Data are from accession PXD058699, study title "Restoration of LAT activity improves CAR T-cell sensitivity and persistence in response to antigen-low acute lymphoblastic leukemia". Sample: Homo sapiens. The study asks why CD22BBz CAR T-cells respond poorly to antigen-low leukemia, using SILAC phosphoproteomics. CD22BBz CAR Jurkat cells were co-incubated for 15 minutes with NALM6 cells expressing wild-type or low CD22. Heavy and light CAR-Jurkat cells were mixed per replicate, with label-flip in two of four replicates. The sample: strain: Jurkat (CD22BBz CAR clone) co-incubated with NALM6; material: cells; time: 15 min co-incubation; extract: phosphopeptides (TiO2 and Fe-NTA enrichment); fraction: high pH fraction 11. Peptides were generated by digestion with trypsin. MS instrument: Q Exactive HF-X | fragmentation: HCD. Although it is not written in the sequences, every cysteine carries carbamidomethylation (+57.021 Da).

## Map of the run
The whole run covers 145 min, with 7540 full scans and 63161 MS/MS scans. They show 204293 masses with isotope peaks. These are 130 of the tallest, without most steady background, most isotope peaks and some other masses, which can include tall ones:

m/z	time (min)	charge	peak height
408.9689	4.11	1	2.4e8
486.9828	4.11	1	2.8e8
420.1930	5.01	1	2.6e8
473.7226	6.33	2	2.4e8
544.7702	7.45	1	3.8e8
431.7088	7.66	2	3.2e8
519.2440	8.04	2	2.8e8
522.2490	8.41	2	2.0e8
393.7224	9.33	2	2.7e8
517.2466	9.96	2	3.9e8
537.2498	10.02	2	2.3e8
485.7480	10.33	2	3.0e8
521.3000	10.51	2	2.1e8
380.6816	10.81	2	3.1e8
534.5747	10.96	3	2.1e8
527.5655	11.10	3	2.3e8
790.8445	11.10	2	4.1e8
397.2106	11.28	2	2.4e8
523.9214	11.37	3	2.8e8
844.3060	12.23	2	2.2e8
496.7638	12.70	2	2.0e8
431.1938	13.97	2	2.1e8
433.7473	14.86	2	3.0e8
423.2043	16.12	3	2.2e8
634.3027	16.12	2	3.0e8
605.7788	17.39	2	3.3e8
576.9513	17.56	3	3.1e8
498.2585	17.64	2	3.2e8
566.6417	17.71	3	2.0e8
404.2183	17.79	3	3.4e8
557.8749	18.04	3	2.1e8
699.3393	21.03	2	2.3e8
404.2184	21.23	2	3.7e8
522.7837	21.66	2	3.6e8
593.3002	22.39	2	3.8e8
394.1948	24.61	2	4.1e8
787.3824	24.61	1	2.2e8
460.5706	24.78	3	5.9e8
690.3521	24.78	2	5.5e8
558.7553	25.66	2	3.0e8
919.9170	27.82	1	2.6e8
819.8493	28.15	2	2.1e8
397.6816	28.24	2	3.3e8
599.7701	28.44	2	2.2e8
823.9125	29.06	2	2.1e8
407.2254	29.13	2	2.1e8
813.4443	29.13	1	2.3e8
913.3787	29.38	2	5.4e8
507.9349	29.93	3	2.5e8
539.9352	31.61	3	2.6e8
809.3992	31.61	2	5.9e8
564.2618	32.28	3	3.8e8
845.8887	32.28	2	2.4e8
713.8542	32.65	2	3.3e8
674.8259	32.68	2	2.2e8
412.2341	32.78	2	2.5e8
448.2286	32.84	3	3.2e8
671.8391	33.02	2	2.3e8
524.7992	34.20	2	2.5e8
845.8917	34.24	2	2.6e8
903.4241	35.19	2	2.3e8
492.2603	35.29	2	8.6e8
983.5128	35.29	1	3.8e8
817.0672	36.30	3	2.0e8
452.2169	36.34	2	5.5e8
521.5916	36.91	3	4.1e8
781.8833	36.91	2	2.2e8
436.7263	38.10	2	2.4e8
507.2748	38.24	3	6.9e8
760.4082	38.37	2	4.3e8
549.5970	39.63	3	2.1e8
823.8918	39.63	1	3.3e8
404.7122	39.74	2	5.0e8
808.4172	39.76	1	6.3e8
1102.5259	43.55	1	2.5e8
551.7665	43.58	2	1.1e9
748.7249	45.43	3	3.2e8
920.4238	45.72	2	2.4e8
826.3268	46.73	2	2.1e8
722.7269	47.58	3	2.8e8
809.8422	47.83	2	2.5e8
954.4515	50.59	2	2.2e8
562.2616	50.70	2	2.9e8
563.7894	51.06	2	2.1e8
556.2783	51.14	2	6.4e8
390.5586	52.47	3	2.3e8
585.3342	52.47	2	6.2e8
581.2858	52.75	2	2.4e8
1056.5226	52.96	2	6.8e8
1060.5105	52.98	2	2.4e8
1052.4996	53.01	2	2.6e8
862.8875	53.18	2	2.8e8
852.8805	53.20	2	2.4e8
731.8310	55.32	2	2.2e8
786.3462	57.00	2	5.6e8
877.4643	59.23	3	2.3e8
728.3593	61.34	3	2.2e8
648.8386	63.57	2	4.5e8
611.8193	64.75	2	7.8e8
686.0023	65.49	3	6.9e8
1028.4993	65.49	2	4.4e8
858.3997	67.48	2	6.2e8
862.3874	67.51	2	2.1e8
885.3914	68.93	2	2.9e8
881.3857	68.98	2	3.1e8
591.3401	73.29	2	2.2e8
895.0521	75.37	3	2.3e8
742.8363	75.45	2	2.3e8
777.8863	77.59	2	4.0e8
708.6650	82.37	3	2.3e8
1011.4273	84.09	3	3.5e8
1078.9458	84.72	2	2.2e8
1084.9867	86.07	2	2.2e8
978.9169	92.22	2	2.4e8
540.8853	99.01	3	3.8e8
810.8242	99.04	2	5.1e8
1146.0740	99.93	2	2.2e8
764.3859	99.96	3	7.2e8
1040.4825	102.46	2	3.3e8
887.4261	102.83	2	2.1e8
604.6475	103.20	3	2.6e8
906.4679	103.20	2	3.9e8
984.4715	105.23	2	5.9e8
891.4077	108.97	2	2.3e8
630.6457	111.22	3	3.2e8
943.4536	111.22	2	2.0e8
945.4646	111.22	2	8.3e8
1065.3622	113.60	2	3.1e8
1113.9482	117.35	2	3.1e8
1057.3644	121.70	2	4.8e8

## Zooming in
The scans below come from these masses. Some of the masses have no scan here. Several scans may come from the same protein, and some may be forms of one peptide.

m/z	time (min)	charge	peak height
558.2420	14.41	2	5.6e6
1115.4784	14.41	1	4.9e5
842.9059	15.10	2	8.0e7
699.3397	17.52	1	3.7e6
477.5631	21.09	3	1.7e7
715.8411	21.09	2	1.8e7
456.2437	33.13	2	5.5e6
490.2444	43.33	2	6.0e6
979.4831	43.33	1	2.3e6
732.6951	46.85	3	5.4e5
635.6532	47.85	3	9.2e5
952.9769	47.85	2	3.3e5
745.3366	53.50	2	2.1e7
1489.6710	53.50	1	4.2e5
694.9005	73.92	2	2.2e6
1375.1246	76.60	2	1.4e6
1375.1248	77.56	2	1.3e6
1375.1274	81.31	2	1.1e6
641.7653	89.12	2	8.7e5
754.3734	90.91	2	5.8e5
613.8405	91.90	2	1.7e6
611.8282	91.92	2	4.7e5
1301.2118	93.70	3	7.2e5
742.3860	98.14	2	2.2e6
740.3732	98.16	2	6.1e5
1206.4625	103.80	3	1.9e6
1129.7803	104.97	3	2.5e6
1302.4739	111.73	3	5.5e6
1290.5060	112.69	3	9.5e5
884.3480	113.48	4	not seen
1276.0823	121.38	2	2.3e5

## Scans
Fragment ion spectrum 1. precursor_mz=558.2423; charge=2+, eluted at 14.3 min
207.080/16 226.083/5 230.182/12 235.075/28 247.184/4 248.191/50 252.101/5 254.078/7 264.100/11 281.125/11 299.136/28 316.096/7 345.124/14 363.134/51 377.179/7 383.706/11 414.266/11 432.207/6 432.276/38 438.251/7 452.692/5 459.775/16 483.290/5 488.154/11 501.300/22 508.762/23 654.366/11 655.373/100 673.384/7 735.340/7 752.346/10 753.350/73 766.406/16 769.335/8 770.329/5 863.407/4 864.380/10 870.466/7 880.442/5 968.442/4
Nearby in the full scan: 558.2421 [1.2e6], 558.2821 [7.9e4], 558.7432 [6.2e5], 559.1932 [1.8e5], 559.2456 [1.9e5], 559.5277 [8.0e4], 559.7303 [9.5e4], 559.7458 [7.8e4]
Shortlist:
1. M(ox)SQPGS(ph)PSPK(+4) (prob. 0.95)
Peak annotations:
207.080	a(2)
230.182	y(2)-H2O
235.075	b(2)
248.191	y(2)
299.136	b(3)-CH4SO
345.124	b(3)-H2O
363.134	b(3)
377.179	y(7)(2+)
414.266	y(4)-H2O
432.207	y(8)-H2O(2+)
432.276	y(4)
501.300	y(5)-H3PO4
655.373	y(7)-H3PO4
735.340	y(7)-H2O
753.350	y(7)
863.407	y(8)-H2O
864.380	y(8)-NH3
870.466	y(9)-H3PO4
968.442	y(9)

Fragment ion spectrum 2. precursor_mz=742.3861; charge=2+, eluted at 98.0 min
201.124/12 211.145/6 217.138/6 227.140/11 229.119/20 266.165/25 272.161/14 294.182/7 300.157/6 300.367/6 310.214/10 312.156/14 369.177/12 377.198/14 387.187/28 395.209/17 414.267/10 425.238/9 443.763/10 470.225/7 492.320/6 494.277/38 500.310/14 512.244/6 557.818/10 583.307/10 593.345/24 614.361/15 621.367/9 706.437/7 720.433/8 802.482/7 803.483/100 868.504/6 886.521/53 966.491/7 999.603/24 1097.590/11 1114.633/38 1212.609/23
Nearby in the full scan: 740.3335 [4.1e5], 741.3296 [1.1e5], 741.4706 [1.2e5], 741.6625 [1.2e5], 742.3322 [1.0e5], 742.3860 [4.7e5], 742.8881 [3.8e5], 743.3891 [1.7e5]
Shortlist:
1. SAIDLT(ph)PIVVEDK(+4) (prob. 0.99)
Peak annotations:
201.124	internal ID-CO
211.145	internal PI
229.119	internal ID
266.165	y(2)
272.161	b(3)
300.157	internal AID
310.214	internal PIV
369.177	b(4)-H2O
377.198	y(3)-H2O
387.187	b(4)
395.209	y(3)
443.763	y(8)-H3PO4(2+)
494.277	y(4)
500.310	y(9)-H3PO4(2+)
557.818	y(10)-H3PO4(2+)
583.307	b(6)-H3PO4
593.345	y(5)
614.361	y(11)-H3PO4(2+)
706.437	y(6)
803.483	y(7)
886.521	y(8)-H3PO4
966.491	y(8)-H2O
999.603	y(9)-H3PO4
1097.590	y(9)
1114.633	y(10)-H3PO4
1212.609	y(10)

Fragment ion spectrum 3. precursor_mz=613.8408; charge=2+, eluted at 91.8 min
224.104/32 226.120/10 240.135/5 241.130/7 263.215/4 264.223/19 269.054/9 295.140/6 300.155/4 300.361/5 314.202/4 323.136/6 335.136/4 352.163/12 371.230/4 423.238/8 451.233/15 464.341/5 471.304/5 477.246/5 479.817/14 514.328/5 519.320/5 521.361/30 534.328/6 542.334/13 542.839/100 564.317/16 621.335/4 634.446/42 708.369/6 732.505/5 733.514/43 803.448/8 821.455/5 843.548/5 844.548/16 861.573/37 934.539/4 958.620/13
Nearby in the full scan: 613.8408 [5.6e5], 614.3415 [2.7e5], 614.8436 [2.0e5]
Shortlist:
1. TS(ph)PQVLGSILK(+4) (prob. 0.95)
Peak annotations:
226.120	internal PQ
264.223	y(2)
269.054	b(2)
371.230	internal LGSI
464.341	y(4)
471.304	y(9)-NH3(2+)
479.817	y(9)(2+)
514.328	y(10)-H3PO4(2+)
521.361	y(5)
634.446	y(6)
733.514	y(7)
844.548	y(8)-NH3
861.573	y(8)
958.620	y(9)

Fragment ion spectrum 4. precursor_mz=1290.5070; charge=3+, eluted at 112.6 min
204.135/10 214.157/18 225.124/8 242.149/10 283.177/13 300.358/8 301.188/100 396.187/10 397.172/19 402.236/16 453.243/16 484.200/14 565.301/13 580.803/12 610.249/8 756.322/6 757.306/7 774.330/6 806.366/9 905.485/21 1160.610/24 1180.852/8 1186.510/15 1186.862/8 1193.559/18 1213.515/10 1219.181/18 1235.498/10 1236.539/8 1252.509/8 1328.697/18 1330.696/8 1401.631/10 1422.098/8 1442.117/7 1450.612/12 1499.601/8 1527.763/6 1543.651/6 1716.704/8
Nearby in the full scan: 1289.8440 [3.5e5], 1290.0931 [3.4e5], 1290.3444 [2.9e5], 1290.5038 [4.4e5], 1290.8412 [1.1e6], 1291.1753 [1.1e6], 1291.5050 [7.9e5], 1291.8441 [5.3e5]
Shortlist:
1. QLGDSSGEGPEFVEEEEEVALRS(ph)DS(ph)EGS(ph)DYTPGK (prob. 0.45)
2. none of these (prob. 0.55)
Peak annotations:
204.135	y(2)
214.157	a(2)
225.124	b(2)-NH3
242.149	b(2)
283.177	y(3)-H2O
301.188	y(3)
396.187	b(4)-H2O
397.172	b(4)-NH3
402.236	y(4)
484.200	b(5)-NH3
565.301	y(5)
756.322	b(8)-H2O
757.306	b(8)-NH3
774.330	b(8)
806.366	y(8)-H3PO4
1186.510	b(12)-H2O
1499.601	y(26)-H3PO4(2+)
1543.651	b(15)-H2O

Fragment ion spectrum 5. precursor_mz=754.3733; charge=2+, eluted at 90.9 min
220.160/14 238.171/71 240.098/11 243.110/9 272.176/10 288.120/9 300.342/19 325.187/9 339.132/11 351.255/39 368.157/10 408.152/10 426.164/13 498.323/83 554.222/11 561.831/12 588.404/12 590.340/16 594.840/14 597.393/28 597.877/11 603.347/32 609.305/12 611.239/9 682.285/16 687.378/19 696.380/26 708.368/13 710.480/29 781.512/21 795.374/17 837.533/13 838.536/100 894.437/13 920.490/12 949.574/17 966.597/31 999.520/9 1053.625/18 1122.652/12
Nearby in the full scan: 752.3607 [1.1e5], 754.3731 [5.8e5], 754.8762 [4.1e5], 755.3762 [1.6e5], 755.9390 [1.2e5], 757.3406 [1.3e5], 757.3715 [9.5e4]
Shortlist:
1. ADTS(ph)SQGALVFLSK(+4) (prob. 0.95)
Peak annotations:
220.160	y(2)-H2O
238.171	y(2)
288.120	b(3)
351.255	y(3)
498.323	y(4)
561.831	y(11)-H3PO4(2+)
597.393	y(5)
710.480	y(6)
781.512	y(7)
838.536	y(8)
949.574	y(9)-NH3
966.597	y(9)
1053.625	y(10)
1122.652	y(11)-H3PO4

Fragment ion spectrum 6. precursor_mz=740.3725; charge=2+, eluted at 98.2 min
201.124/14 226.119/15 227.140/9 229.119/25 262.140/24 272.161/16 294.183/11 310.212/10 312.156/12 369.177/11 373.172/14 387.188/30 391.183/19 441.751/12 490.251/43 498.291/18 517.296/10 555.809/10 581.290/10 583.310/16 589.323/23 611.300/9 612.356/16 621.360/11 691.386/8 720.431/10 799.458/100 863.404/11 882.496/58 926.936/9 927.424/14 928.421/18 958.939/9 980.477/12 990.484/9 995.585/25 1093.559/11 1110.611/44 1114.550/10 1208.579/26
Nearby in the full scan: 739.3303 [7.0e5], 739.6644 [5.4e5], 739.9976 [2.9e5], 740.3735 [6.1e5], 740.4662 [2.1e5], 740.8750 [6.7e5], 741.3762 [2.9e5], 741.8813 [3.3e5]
Against scan 2, the neutral mass is about 4.03 Da lighter. Recurring here: that scan's b(3) and b(4). Moved by the same mass: scan 2's y(2) to 262.140, y(3) to 391.183, y(4) to 490.251, y(5) to 589.323, y(7) to 799.458.
Shortlist:
1. SAIDLT(ph)PIVVEDK (prob. 0.99)
Peak annotations:
201.124	internal ID-CO
229.119	internal ID
262.140	y(2)
272.161	b(3)
310.212	internal PIV
369.177	b(4)-H2O
373.172	y(3)-H2O
387.188	b(4)
391.183	y(3)
441.751	y(8)-H3PO4(2+)
490.251	y(4)
498.291	y(9)-H3PO4(2+)
555.809	y(10)-H3PO4(2+)
583.310	b(6)-H3PO4
589.323	y(5)
612.356	y(11)-H3PO4(2+)
691.386	prec-H3PO4(2+)
799.458	y(7)
882.496	y(8)-H3PO4
980.477	y(8)
990.484	b(9)
995.585	y(9)-H3PO4
1093.559	y(9)
1110.611	y(10)-H3PO4
1208.579	y(10)

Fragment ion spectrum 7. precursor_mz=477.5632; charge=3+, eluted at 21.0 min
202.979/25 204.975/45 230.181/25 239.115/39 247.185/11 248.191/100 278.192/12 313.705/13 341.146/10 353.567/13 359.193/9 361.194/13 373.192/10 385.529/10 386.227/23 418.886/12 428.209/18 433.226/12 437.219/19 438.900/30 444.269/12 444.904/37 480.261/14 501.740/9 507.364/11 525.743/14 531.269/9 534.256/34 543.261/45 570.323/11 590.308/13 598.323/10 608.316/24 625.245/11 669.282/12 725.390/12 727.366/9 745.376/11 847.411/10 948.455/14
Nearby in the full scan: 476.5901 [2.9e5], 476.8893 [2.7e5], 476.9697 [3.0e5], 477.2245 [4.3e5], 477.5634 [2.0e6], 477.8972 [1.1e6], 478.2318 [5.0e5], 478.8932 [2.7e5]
Shortlist:
1. HTLQQHQET(ph)PK(+4) (prob. 0.99)
Peak annotations:
230.181	y(2)-H2O
239.115	b(2)
248.191	y(2)
373.192	b(6)(2+)
437.219	b(7)(2+)
444.904	prec-H3PO4(3+)
480.261	b(4)
501.740	b(8)(2+)
543.261	b(9)-H3PO4(2+)
590.308	b(5)-H2O
598.323	y(10)-H3PO4(2+)
608.316	b(5)
669.282	y(5)-NH3
725.390	y(6)-H3PO4
727.366	b(6)-H2O
745.376	b(6)

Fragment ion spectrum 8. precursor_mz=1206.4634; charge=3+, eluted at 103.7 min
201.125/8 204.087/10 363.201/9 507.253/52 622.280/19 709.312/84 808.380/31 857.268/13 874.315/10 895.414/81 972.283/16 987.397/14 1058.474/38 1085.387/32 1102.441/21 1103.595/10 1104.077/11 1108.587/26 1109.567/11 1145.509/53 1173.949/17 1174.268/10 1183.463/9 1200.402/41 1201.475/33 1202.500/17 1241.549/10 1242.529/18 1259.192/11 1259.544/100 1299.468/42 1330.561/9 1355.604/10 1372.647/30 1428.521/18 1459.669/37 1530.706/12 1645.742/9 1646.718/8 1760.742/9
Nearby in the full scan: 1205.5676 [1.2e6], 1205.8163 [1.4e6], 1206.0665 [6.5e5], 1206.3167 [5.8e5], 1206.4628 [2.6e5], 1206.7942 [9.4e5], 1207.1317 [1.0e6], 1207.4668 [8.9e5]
Shortlist:
1. RSSS(ph)EDDDLDVES(ph)DFDDASINSYSVSDGSTSR (prob. 0.35)
2. RSS(ph)SEDDDLDVES(ph)DFDDASINSYSVSDGSTSR (prob. 0.30)
3. RS(ph)SSEDDDLDVES(ph)DFDDASINSYSVSDGSTSR (prob. 0.30)
The site of the modification is ambiguous.
Peak annotations (top candidate):
201.125	internal SI
363.201	y(3)
507.253	y(5)
622.280	y(6)
709.312	y(7)
808.380	y(8)
857.268	b(7)
874.315	b(8)-H3PO4
895.414	y(9)
972.283	b(8)
987.397	b(9)-H3PO4
1058.474	y(10)
1085.387	b(9)
1102.441	b(10)-H3PO4
1145.509	y(11)
1200.402	b(10)
1241.549	y(12)-H2O
1242.529	y(12)-NH3
1259.544	y(12)
1299.468	b(11)
1355.604	y(13)-NH3
1372.647	y(13)
1428.521	b(12)
1459.669	y(14)
1530.706	y(15)
1645.742	y(16)
1760.742	y(17)

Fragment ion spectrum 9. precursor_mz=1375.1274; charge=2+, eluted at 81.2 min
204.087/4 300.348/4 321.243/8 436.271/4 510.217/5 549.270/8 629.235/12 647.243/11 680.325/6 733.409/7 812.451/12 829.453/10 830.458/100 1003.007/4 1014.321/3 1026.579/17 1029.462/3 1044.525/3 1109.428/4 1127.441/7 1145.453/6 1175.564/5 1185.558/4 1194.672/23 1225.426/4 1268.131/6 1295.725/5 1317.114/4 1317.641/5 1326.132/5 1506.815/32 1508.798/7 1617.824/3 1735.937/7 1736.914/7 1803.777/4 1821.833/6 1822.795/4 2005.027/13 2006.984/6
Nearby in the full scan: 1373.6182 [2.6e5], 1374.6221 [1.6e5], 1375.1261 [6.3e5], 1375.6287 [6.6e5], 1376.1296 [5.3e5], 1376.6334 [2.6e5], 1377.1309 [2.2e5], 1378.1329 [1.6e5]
Shortlist:
1. T(ph)PTPST(ph)PGDTQPNTPAPVPPAEDGIK(+4) (prob. 0.40)
2. TPT(ph)PST(ph)PGDTQPNTPAPVPPAEDGIK(+4) (prob. 0.20)
3. T(ph)PTPS(ph)TPGDTQPNTPAPVPPAEDGIK(+4) (prob. 0.15)
4. T(ph)PT(ph)PSTPGDTQPNTPAPVPPAEDGIK(+4) (prob. 0.10)
5. none of these (prob. 0.15)
The site of the modification is ambiguous.
Peak annotations (top candidate):
321.243	y(3)
436.271	y(4)
647.243	b(6)-H3PO4
733.409	y(7)
812.451	y(8)-H2O
830.458	y(8)
1003.007	y(20)(2+)
1014.321	b(9)
1026.579	y(10)
1044.525	y(21)-H3PO4(2+)
1145.453	b(11)-H3PO4
1185.558	y(23)(2+)
1194.672	y(12)
1225.426	b(11)-H2O
1295.725	y(13)
1326.132	prec-H3PO4(2+)
1506.815	y(15)
1617.824	y(16)-NH3
1735.937	y(17)
1821.833	b(18)-H3PO4
2005.027	y(20)

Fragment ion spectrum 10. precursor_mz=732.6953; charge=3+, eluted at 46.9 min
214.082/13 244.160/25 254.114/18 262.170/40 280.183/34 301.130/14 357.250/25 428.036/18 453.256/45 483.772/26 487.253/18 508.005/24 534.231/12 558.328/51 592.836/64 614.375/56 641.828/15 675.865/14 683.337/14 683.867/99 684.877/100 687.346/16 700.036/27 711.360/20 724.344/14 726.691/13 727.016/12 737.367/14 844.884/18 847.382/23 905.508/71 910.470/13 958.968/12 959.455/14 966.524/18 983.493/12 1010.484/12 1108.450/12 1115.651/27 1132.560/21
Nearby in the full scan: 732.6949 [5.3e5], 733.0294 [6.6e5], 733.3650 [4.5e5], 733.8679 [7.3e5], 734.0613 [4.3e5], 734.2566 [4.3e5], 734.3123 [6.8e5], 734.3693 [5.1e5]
Shortlist:
1. K(+4)EVM(ox)LQNGET(ph)PK(+4)DLNDEK(+4) (prob. 0.60)
2. none of these (prob. 0.40)
Peak annotations:
244.160	b(2)-H2O
262.170	b(2)
280.183	y(2)
483.772	y(8)(2+)
700.036	prec-H3PO4(3+)
711.360	prec-CH4SO(3+)
724.344	y(12)(2+)
726.691	prec-H2O(3+)
727.016	prec-NH3(3+)
737.367	y(6)
958.968	b(16)(2+)
959.455	y(16)-NH3(2+)
966.524	y(8)
983.493	y(17)-H3PO4(2+)
1132.560	b(10)-H3PO4

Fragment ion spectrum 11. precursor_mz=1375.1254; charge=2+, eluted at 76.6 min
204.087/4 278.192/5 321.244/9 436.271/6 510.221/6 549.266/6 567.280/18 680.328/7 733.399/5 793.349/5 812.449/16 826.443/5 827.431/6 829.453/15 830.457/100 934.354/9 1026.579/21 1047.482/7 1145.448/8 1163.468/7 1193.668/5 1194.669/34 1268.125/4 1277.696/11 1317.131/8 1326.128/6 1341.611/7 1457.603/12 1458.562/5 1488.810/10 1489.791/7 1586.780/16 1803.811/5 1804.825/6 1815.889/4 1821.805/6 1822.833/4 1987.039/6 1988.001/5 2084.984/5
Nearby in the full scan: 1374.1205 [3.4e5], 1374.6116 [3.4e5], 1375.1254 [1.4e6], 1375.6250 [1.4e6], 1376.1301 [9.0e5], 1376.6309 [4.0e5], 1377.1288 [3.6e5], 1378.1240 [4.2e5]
Shortlist:
1. T(ph)PTPSTPGDTQPNT(ph)PAPVPPAEDGIK(+4) (prob. 0.45)
2. TPT(ph)PSTPGDTQPNT(ph)PAPVPPAEDGIK(+4) (prob. 0.25)
3. TPTPST(ph)PGDTQPNT(ph)PAPVPPAEDGIK(+4) (prob. 0.10)
4. TPTPS(ph)TPGDTQPNT(ph)PAPVPPAEDGIK(+4) (prob. 0.10)
The site of the modification is ambiguous.
Peak annotations (top candidate):
321.244	y(3)
436.271	y(4)
510.221	internal PPAED
567.280	b(6)-H3PO4
733.399	y(7)
812.449	y(8)-H2O
830.457	y(8)
934.354	b(9)
1026.579	y(10)
1145.448	b(11)-H2O
1163.468	b(11)
1194.669	y(12)
1277.696	y(13)-H3PO4
1326.128	prec-H3PO4(2+)
1457.603	b(14)-H3PO4
1488.810	y(15)-H3PO4
1586.780	y(15)
1815.889	y(17)
1821.805	b(18)-H3PO4
2084.984	y(20)

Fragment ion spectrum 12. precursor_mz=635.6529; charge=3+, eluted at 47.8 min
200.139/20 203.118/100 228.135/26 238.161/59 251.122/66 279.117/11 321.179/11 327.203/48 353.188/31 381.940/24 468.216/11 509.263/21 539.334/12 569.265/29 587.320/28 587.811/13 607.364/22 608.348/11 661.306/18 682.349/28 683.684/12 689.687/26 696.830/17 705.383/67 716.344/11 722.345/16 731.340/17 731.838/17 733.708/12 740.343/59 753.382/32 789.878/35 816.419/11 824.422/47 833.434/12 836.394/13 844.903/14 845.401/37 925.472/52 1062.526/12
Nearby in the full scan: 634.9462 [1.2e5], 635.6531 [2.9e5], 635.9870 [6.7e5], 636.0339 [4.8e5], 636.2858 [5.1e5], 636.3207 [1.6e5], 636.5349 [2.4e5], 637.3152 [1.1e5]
Shortlist:
1. VVQVSAGDSHTAALTDDGR(+6) (prob. 0.99)
Peak annotations:
200.139	internal VQ-CO
228.135	internal VQ
238.161	y(2)
327.203	b(3)
353.188	y(3)
468.216	y(4)
569.265	y(5)
661.306	y(13)(2+)
682.349	y(6)
696.830	y(14)(2+)
731.340	y(15)-H2O(2+)
731.838	y(15)-NH3(2+)
740.343	y(15)(2+)
753.382	y(7)
789.878	y(16)(2+)
824.422	y(8)
844.903	y(17)-H2O(2+)
845.401	y(17)-NH3(2+)
925.472	y(9)
1062.526	y(10)

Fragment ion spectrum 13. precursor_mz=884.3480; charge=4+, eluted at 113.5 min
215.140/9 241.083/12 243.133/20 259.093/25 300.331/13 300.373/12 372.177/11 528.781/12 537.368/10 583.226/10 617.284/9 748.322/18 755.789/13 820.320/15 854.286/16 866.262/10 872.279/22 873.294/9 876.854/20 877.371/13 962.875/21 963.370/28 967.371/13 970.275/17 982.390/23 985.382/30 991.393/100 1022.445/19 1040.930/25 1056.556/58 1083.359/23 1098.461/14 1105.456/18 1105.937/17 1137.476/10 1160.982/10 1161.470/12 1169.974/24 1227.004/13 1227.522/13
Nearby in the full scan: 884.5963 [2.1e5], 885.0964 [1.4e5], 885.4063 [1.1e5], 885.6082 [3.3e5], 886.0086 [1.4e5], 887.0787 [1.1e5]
Shortlist:
1. EDNS(ph)EGEEILEEVGGDLEEEDDHHMEFCR(+6) (prob. 0.99)
Peak annotations:
215.140	internal EI-CO
241.083	internal EE-H2O
243.133	internal EI
259.093	internal EE
372.177	internal EEI
617.284	y(4)
748.322	y(5)
755.789	y(11)(2+)
820.320	y(12)(2+)
876.854	y(13)(2+)
962.875	y(15)(2+)
963.370	y(15)(2+)+i
970.275	b(8)
982.390	y(16)-H2O(2+)
985.382	b(9)-H3PO4
991.393	y(16)(2+)
1022.445	y(7)
1040.930	y(17)(2+)
1083.359	b(9)
1098.461	b(10)-H3PO4
1105.456	y(18)(2+)
1137.476	y(8)
1160.982	y(19)-H2O(2+)
1161.470	y(19)-NH3(2+)
1169.974	y(19)(2+)
1227.522	b(11)-H3PO4

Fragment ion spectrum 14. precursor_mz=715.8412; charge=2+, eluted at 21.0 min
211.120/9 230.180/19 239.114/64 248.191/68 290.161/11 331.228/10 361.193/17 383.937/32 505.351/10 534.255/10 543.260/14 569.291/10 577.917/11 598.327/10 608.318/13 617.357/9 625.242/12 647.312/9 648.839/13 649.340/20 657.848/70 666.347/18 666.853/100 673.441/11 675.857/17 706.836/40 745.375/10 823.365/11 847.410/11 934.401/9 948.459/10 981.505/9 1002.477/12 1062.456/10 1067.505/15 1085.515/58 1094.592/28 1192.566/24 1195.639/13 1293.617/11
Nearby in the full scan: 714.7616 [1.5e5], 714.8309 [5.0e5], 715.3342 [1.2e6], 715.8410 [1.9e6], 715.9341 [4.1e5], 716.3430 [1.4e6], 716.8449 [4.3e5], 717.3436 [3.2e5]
The same neutral mass as scan 7, at another charge and at about the same time. Shared peaks include that scan's b(2), b(5), b(6) and y(2).
Shortlist:
1. HTLQQHQET(ph)PK(+4) (prob. 0.99)
Peak annotations:
211.120	a(2)
230.180	y(2)-H2O
239.114	b(2)
248.191	y(2)
331.228	y(3)-H3PO4
543.260	b(9)-H3PO4(2+)
598.327	y(10)-H3PO4(2+)
608.318	b(5)
647.312	y(10)(2+)
666.853	prec-H3PO4(2+)
706.836	prec-H2O(2+)
745.375	b(6)
823.365	y(6)
934.401	y(7)-NH3
981.505	y(8)-H3PO4
1002.477	b(8)
1062.456	y(8)-NH3
1085.515	b(9)-H3PO4
1094.592	y(9)-H3PO4
1192.566	y(9)
1195.639	y(10)-H3PO4
1293.617	y(10)

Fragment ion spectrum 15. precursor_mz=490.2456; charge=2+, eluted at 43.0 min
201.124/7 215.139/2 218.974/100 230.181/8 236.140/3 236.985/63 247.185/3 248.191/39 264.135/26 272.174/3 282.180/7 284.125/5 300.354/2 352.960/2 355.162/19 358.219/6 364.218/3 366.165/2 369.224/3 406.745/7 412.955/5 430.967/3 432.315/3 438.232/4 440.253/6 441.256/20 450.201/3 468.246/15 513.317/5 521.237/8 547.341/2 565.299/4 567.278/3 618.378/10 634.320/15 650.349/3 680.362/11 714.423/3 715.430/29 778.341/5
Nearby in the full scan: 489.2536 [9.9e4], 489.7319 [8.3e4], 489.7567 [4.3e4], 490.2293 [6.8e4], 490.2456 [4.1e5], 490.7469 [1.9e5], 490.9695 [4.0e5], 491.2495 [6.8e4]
Shortlist:
1. S(ph)PPADAIPK(+4) (prob. 0.99)
Peak annotations:
230.181	y(2)-H2O
248.191	y(2)
264.135	b(3)-H3PO4
282.180	internal AIP
284.125	internal PAD
355.162	internal PADA
358.219	y(7)(2+)
406.745	y(8)(2+)
432.315	y(4)
441.256	prec-H3PO4(2+)
450.201	b(5)-H3PO4
468.246	internal PADAI
521.237	b(6)-H3PO4
547.341	y(5)
565.299	internal PPADAI
618.378	y(6)
634.320	b(7)-H3PO4
715.430	y(7)

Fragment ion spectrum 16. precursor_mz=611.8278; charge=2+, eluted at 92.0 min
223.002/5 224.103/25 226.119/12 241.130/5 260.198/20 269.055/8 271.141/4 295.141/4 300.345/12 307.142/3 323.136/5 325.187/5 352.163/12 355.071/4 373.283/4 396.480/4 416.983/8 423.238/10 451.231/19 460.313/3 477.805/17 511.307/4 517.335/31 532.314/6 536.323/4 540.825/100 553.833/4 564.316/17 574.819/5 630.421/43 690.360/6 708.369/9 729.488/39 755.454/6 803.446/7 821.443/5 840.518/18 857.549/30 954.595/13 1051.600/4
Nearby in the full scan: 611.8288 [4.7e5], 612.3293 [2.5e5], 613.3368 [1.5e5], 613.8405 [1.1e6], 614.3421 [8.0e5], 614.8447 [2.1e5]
Compared with scan 3, this peptide measures about 4.03 Da lighter. The peaks in common include that scan's b(2). Moved by the same mass: scan 3's y(2) to 260.198, y(4) to 460.313, y(5) to 517.335, y(6) to 630.421, y(7) to 729.488.
Shortlist:
1. TS(ph)PQVLGSILK (prob. 0.70)
2. T(ph)SPQVLGSILK (prob. 0.30)
The site of the modification is ambiguous.
Peak annotations (top candidate):
226.119	internal PQ
260.198	y(2)
269.055	b(2)
325.187	internal PQV
373.283	y(3)
460.313	y(4)
477.805	y(9)(2+)
517.335	y(5)
630.421	y(6)
729.488	y(7)
840.518	y(8)-NH3
857.549	y(8)
954.595	y(9)

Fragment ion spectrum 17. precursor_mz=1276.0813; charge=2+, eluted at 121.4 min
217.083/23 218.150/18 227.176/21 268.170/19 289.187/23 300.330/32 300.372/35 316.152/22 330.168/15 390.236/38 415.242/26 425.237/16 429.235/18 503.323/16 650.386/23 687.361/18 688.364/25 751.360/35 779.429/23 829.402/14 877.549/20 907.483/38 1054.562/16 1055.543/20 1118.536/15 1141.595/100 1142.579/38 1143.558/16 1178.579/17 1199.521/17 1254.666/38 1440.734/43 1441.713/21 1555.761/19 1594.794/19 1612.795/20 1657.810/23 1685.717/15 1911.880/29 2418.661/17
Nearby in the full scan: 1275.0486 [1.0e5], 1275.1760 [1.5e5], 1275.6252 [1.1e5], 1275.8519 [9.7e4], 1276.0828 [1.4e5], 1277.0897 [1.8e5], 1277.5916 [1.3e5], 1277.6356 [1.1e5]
Shortlist:
1. LISEVDS(ph)DGDGEISFQEFLTAAK (prob. 0.55)
2. LIS(ph)EVDSDGDGEISFQEFLTAAK (prob. 0.40)
The site of the modification is ambiguous.
Peak annotations (top candidate):
217.083	internal SE
218.150	y(2)
227.176	b(2)
289.187	y(3)
316.152	internal SEV
330.168	internal ISE
390.236	y(4)
425.237	b(4)-H2O
429.235	internal ISEV
503.323	y(5)
650.386	y(6)
779.429	y(7)
907.483	y(8)
1054.562	y(9)
1141.595	y(10)
1199.521	b(12)-H3PO4
1254.666	y(11)
1440.734	y(13)
1555.761	y(14)
1594.794	y(15)-H2O
1612.795	y(15)
1911.880	y(18)-H3PO4

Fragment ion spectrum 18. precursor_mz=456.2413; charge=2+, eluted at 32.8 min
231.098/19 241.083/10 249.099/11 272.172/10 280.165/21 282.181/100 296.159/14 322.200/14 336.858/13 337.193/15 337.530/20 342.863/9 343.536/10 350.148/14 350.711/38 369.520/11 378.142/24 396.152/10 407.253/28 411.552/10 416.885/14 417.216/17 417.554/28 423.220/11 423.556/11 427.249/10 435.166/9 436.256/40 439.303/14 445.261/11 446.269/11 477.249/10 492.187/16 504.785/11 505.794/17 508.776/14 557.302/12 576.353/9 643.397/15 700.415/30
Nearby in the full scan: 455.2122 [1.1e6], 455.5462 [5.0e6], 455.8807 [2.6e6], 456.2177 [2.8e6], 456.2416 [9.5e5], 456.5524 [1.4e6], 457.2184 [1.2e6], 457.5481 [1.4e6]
Shortlist:
1. LGGFGS(ph)K(+4)R(+6) (prob. 0.90)
Peak annotations:
322.200	y(6)-H3PO4(2+)
350.711	y(7)-H3PO4(2+)
407.253	prec-H3PO4(2+)
439.303	y(4)-H3PO4
643.397	y(6)-H3PO4
700.415	y(7)-H3PO4

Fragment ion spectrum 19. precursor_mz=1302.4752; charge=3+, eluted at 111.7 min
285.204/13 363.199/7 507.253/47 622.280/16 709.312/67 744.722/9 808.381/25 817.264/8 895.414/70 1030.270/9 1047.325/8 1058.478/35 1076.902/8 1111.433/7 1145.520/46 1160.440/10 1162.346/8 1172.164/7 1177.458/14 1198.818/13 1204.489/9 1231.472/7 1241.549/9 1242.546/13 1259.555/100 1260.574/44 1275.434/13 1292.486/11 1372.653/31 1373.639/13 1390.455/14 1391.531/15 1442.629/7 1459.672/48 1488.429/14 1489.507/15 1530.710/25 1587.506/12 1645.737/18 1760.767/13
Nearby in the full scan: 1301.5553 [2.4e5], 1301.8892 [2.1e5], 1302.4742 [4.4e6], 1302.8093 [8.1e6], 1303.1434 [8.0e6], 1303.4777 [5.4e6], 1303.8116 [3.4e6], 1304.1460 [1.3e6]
Shortlist: no reliable match

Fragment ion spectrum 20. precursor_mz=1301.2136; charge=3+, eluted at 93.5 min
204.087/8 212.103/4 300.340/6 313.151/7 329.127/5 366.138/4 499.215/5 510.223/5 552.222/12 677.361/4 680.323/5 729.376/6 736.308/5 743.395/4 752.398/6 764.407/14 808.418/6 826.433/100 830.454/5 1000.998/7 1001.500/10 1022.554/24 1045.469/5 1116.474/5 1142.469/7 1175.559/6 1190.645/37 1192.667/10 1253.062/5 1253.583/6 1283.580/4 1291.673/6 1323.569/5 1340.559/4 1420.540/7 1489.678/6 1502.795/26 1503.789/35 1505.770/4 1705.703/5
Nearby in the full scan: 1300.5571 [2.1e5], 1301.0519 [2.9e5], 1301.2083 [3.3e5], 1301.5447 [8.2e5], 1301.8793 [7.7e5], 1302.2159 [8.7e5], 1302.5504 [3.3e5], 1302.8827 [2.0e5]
Shortlist: no reliable match

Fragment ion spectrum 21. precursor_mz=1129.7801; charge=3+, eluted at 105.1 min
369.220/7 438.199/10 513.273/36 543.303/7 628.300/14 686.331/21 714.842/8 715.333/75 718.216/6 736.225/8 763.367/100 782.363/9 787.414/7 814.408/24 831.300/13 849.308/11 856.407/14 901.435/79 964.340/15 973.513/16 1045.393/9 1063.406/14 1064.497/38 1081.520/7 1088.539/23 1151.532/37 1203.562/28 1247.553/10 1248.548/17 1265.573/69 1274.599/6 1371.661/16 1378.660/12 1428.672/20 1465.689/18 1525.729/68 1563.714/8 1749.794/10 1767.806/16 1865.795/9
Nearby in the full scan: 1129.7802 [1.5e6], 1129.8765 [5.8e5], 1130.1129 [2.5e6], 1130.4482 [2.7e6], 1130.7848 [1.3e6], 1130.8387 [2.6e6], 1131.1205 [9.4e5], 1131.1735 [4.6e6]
Shortlist:
1. SSSEDDDLDVES(ph)DFDDASINSYSVSDGSTSR(+6) (prob. 0.98)
Peak annotations:
369.220	y(3)
513.273	y(5)
628.300	y(6)
715.333	y(7)
718.216	b(7)-H2O
736.225	b(7)
814.408	y(8)
831.300	b(8)-H2O
849.308	b(8)
901.435	y(9)
964.340	b(9)
1045.393	b(10)-H2O
1063.406	b(10)
1064.497	y(10)
1151.532	y(11)
1247.553	y(12)-H2O
1248.548	y(12)-NH3
1265.573	y(12)
1378.660	y(13)
1465.689	y(14)

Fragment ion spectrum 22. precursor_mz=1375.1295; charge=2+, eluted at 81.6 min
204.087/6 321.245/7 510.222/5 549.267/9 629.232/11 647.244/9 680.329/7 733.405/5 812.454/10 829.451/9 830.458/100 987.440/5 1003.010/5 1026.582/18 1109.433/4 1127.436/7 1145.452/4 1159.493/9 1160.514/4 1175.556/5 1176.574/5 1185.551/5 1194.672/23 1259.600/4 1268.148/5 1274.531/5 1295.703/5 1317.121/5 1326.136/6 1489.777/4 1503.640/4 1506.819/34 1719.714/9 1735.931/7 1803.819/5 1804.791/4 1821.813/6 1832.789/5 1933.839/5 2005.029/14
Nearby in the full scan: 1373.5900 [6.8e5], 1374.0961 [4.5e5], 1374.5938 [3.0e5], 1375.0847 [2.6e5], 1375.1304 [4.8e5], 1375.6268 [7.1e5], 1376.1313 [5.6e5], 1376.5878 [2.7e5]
Shortlist:
1. T(ph)PT(ph)PSTPGDTQPNTPAPVPPAEDGIK(+4) (prob. 0.25)
2. T(ph)PTPST(ph)PGDTQPNTPAPVPPAEDGIK(+4) (prob. 0.25)
3. T(ph)PTPS(ph)TPGDTQPNTPAPVPPAEDGIK(+4) (prob. 0.15)
4. TPT(ph)PST(ph)PGDTQPNTPAPVPPAEDGIK(+4) (prob. 0.10)
5. none of these (prob. 0.25)
The site of the modification is ambiguous.
Peak annotations (top candidate):
321.245	y(3)
510.222	internal PPAED
647.244	b(6)-H3PO4
733.405	y(7)
812.454	y(8)-H2O
830.458	y(8)
1003.010	y(20)(2+)
1026.582	y(10)
1145.452	b(11)-H3PO4
1194.672	y(12)
1326.136	prec-H3PO4(2+)
1489.777	y(15)-NH3
1506.819	y(15)
1735.931	y(17)
1821.813	b(18)-H3PO4
2005.029	y(20)

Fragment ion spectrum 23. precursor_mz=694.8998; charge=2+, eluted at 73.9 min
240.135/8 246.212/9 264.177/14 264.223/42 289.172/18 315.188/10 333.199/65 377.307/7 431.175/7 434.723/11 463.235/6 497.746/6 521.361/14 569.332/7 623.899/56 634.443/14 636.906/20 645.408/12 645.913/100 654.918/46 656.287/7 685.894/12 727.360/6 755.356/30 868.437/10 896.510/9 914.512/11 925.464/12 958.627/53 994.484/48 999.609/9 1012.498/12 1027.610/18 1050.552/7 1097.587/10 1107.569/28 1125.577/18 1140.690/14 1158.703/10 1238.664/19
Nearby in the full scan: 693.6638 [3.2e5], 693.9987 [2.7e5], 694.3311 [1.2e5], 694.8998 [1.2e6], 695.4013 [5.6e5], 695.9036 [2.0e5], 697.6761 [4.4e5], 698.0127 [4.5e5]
Relative to scan 3, the neutral mass is about 162.12 Da heavier. Shared peaks include scan 3's y(2), y(5), y(6) and y(9). Shifted by that mass: scan 3's b(2) to 431.175 (b(3) here).
Shortlist:
1. R(+6)TS(ph)PQVLGSILK(+4) (prob. 0.98)
Peak annotations:
246.212	y(2)-H2O
264.177	b(2)
264.223	y(2)
333.199	b(3)-H3PO4
377.307	y(3)
431.175	b(3)
434.723	b(7)(2+)
463.235	b(8)(2+)
497.746	b(9)-H2O(2+)
521.361	y(5)
634.443	y(6)
645.913	prec-H3PO4(2+)
656.287	b(5)
685.894	prec-H2O(2+)
727.360	a(6)
755.356	b(6)
868.437	b(7)
914.512	b(9)-H3PO4
925.464	b(8)
958.627	y(9)
994.484	b(9)-H2O
1012.498	b(9)
1027.610	b(10)-H3PO4
1097.587	a(10)
1107.569	b(10)-H2O
1125.577	b(10)
1140.690	b(11)-H3PO4
1238.664	b(11)

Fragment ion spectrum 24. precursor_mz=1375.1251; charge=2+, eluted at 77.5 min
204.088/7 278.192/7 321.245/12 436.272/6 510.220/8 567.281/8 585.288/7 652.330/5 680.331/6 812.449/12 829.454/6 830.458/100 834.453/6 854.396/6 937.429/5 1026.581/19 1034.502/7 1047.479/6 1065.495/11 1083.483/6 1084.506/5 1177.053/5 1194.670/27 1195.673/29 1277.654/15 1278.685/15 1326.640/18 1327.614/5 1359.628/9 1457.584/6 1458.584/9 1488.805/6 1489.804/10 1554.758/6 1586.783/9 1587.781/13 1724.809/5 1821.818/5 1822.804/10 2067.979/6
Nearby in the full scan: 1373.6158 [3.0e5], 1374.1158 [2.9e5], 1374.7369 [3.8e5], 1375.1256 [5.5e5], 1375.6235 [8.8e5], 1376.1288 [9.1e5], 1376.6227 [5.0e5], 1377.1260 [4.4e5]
Shortlist:
1. TPTPSTPGDT(ph)QPNT(ph)PAPVPPAEDGIK(+4) (prob. 0.85)
2. none of these (prob. 0.15)
Peak annotations:
321.245	y(3)
436.272	y(4)
510.220	internal PPAED
567.281	b(6)-H2O
585.288	b(6)
812.449	y(8)-H2O
830.458	y(8)
854.396	b(9)
937.429	b(10)-H3PO4
1026.581	y(10)
1065.495	b(11)-H3PO4
1194.670	y(12)
1195.673	y(12)+i
1488.805	y(15)-H3PO4
1489.804	y(15)-H3PO4+i
1586.783	y(15)
1587.781	y(15)+i
1821.818	b(18)-H3PO4

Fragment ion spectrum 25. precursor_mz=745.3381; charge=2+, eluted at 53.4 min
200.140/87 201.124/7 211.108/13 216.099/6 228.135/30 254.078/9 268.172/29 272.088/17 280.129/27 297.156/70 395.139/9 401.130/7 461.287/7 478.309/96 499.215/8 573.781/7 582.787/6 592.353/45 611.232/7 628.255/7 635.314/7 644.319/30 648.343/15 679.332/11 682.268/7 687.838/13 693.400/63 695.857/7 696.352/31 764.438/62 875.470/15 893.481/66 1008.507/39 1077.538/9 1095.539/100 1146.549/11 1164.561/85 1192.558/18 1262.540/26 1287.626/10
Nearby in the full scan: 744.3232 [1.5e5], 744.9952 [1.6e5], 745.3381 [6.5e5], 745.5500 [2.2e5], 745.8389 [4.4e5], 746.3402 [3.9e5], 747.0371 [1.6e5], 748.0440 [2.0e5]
Shortlist:
1. NLS(ph)SDEATNPISR(+6) (prob. 0.98)
Peak annotations:
200.140	a(2)
201.124	internal IS
211.108	b(2)-NH3
216.099	internal TN
228.135	b(2)
268.172	y(2)
297.156	b(3)-H3PO4
461.287	y(4)-NH3
478.309	y(4)
499.215	b(5)-H3PO4
582.787	y(11)-H3PO4(2+)
592.353	y(5)
628.255	b(6)-H3PO4
693.400	y(6)
696.352	prec-H3PO4(2+)
764.438	y(7)
875.470	y(8)-H2O
893.481	y(8)
1008.507	y(9)
1077.538	y(10)-H2O
1095.539	y(10)
1164.561	y(11)-H3PO4
1262.540	y(11)

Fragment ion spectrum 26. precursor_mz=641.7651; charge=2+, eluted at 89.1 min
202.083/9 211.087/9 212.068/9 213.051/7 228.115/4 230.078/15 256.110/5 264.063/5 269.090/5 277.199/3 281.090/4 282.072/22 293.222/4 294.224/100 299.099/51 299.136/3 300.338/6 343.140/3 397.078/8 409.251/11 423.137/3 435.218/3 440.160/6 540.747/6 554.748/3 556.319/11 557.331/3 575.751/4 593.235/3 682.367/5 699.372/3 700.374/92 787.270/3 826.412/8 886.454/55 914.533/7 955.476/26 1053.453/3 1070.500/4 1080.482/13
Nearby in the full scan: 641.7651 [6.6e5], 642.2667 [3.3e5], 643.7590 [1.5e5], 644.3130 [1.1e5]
Shortlist:
1. NDS(ph)WGSFDLR(+6) (prob. 0.99)
Peak annotations:
202.083	a(2)
212.068	b(2)-H2O
213.051	b(2)-NH3
230.078	b(2)
277.199	y(2)-NH3
294.224	y(2)
299.099	b(3)-H3PO4
397.078	b(3)
409.251	y(3)
435.218	y(7)-NH3(2+)
556.319	y(4)
682.367	y(6)-H2O
700.374	y(6)
886.454	y(7)
955.476	y(8)-H3PO4
1053.453	y(8)
1070.500	y(9)-H3PO4

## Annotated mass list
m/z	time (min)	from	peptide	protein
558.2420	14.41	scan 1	M(ox)SQPGS(ph)PSPK(+4)	CHD4
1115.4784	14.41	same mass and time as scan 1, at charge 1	M(ox)SQPGS(ph)PSPK(+4)	CHD4
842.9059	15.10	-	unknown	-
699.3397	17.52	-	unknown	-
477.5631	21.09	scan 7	HTLQQHQET(ph)PK(+4)	NUFIP2
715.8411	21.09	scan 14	HTLQQHQET(ph)PK(+4)	NUFIP2
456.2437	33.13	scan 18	LGGFGS(ph)K(+4)R(+6)	CHD4
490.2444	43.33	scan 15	S(ph)PPADAIPK(+4)	RCC1
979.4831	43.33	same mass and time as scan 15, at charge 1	S(ph)PPADAIPK(+4)	RCC1
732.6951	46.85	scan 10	K(+4)EVM(ox)LQNGET(ph)PK(+4)DLNDEK(+4) (uncertain)	CHD4, if the peptide is right
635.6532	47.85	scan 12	VVQVSAGDSHTAALTDDGR(+6)	RCC1
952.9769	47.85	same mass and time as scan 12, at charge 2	VVQVSAGDSHTAALTDDGR(+6)	RCC1
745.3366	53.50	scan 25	NLS(ph)SDEATNPISR(+6)	NUFIP2
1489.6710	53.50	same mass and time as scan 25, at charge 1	NLS(ph)SDEATNPISR(+6)	NUFIP2
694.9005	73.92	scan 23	R(+6)TS(ph)PQVLGSILK(+4)	NUFIP2
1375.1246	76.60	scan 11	T(ph)PTPSTPGDTQPNT(ph)PAPVPPAEDGIK(+4) (site uncertain)	CHD4
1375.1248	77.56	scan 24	TPTPSTPGDT(ph)QPNT(ph)PAPVPPAEDGIK(+4)	CHD4
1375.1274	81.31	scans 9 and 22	T(ph)PTPST(ph)PGDTQPNTPAPVPPAEDGIK(+4) (site uncertain)	CHD4
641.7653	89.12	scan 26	NDS(ph)WGSFDLR(+6)	NUFIP2
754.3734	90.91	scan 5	ADTS(ph)SQGALVFLSK(+4)	NUFIP2
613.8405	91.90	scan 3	TS(ph)PQVLGSILK(+4)	NUFIP2
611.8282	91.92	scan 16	TS(ph)PQVLGSILK (site uncertain)	NUFIP2
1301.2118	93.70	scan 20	unknown	-
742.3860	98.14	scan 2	SAIDLT(ph)PIVVEDK(+4)	CHD4
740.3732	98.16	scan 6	SAIDLT(ph)PIVVEDK	CHD4
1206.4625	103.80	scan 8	RSSS(ph)EDDDLDVES(ph)DFDDASINSYSVSDGSTSR (site uncertain)	CHD4
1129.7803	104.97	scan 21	SSSEDDDLDVES(ph)DFDDASINSYSVSDGSTSR(+6)	CHD4
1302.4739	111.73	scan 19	unknown	-
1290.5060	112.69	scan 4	QLGDSSGEGPEFVEEEEEVALRS(ph)DS(ph)EGS(ph)DYTPGK (only a guess)	CHD4, if the peptide is right
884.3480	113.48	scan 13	EDNS(ph)EGEEILEEVGGDLEEEDDHHMEFCR(+6)	CHD4
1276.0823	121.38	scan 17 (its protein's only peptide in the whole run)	LISEVDS(ph)DGDGEISFQEFLTAAK (site uncertain)	CALML5, a contaminant (rests on one peptide)

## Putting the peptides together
- Scans 1, 2, 6, 8, 9, 11, 13, 18, 21 and 24: 7 peptides of Chromodomain-helicase-DNA-binding protein 4 (CHD4, Q14839). These scans cover residues 298-305, 307-338, 425-453, 1530-1565 and 1648-1660 of its 1912 residues. Scans 4, 10 and 22 may belong here too.
- Scans 3, 5, 7, 14, 16, 23, 25 and 26: 6 peptides of FMR1-interacting protein NUFIP2 (NUFIP2, Q7Z417). These scans cover residues 79-89, 110-122, 570-581, 604-617 and 650-659 of its 695 residues.
- Scans 12 and 15: 2 peptides of Regulator of chromosome condensation (RCC1, P18754). These scans cover residues 11-19 and 121-139 of its 421 residues.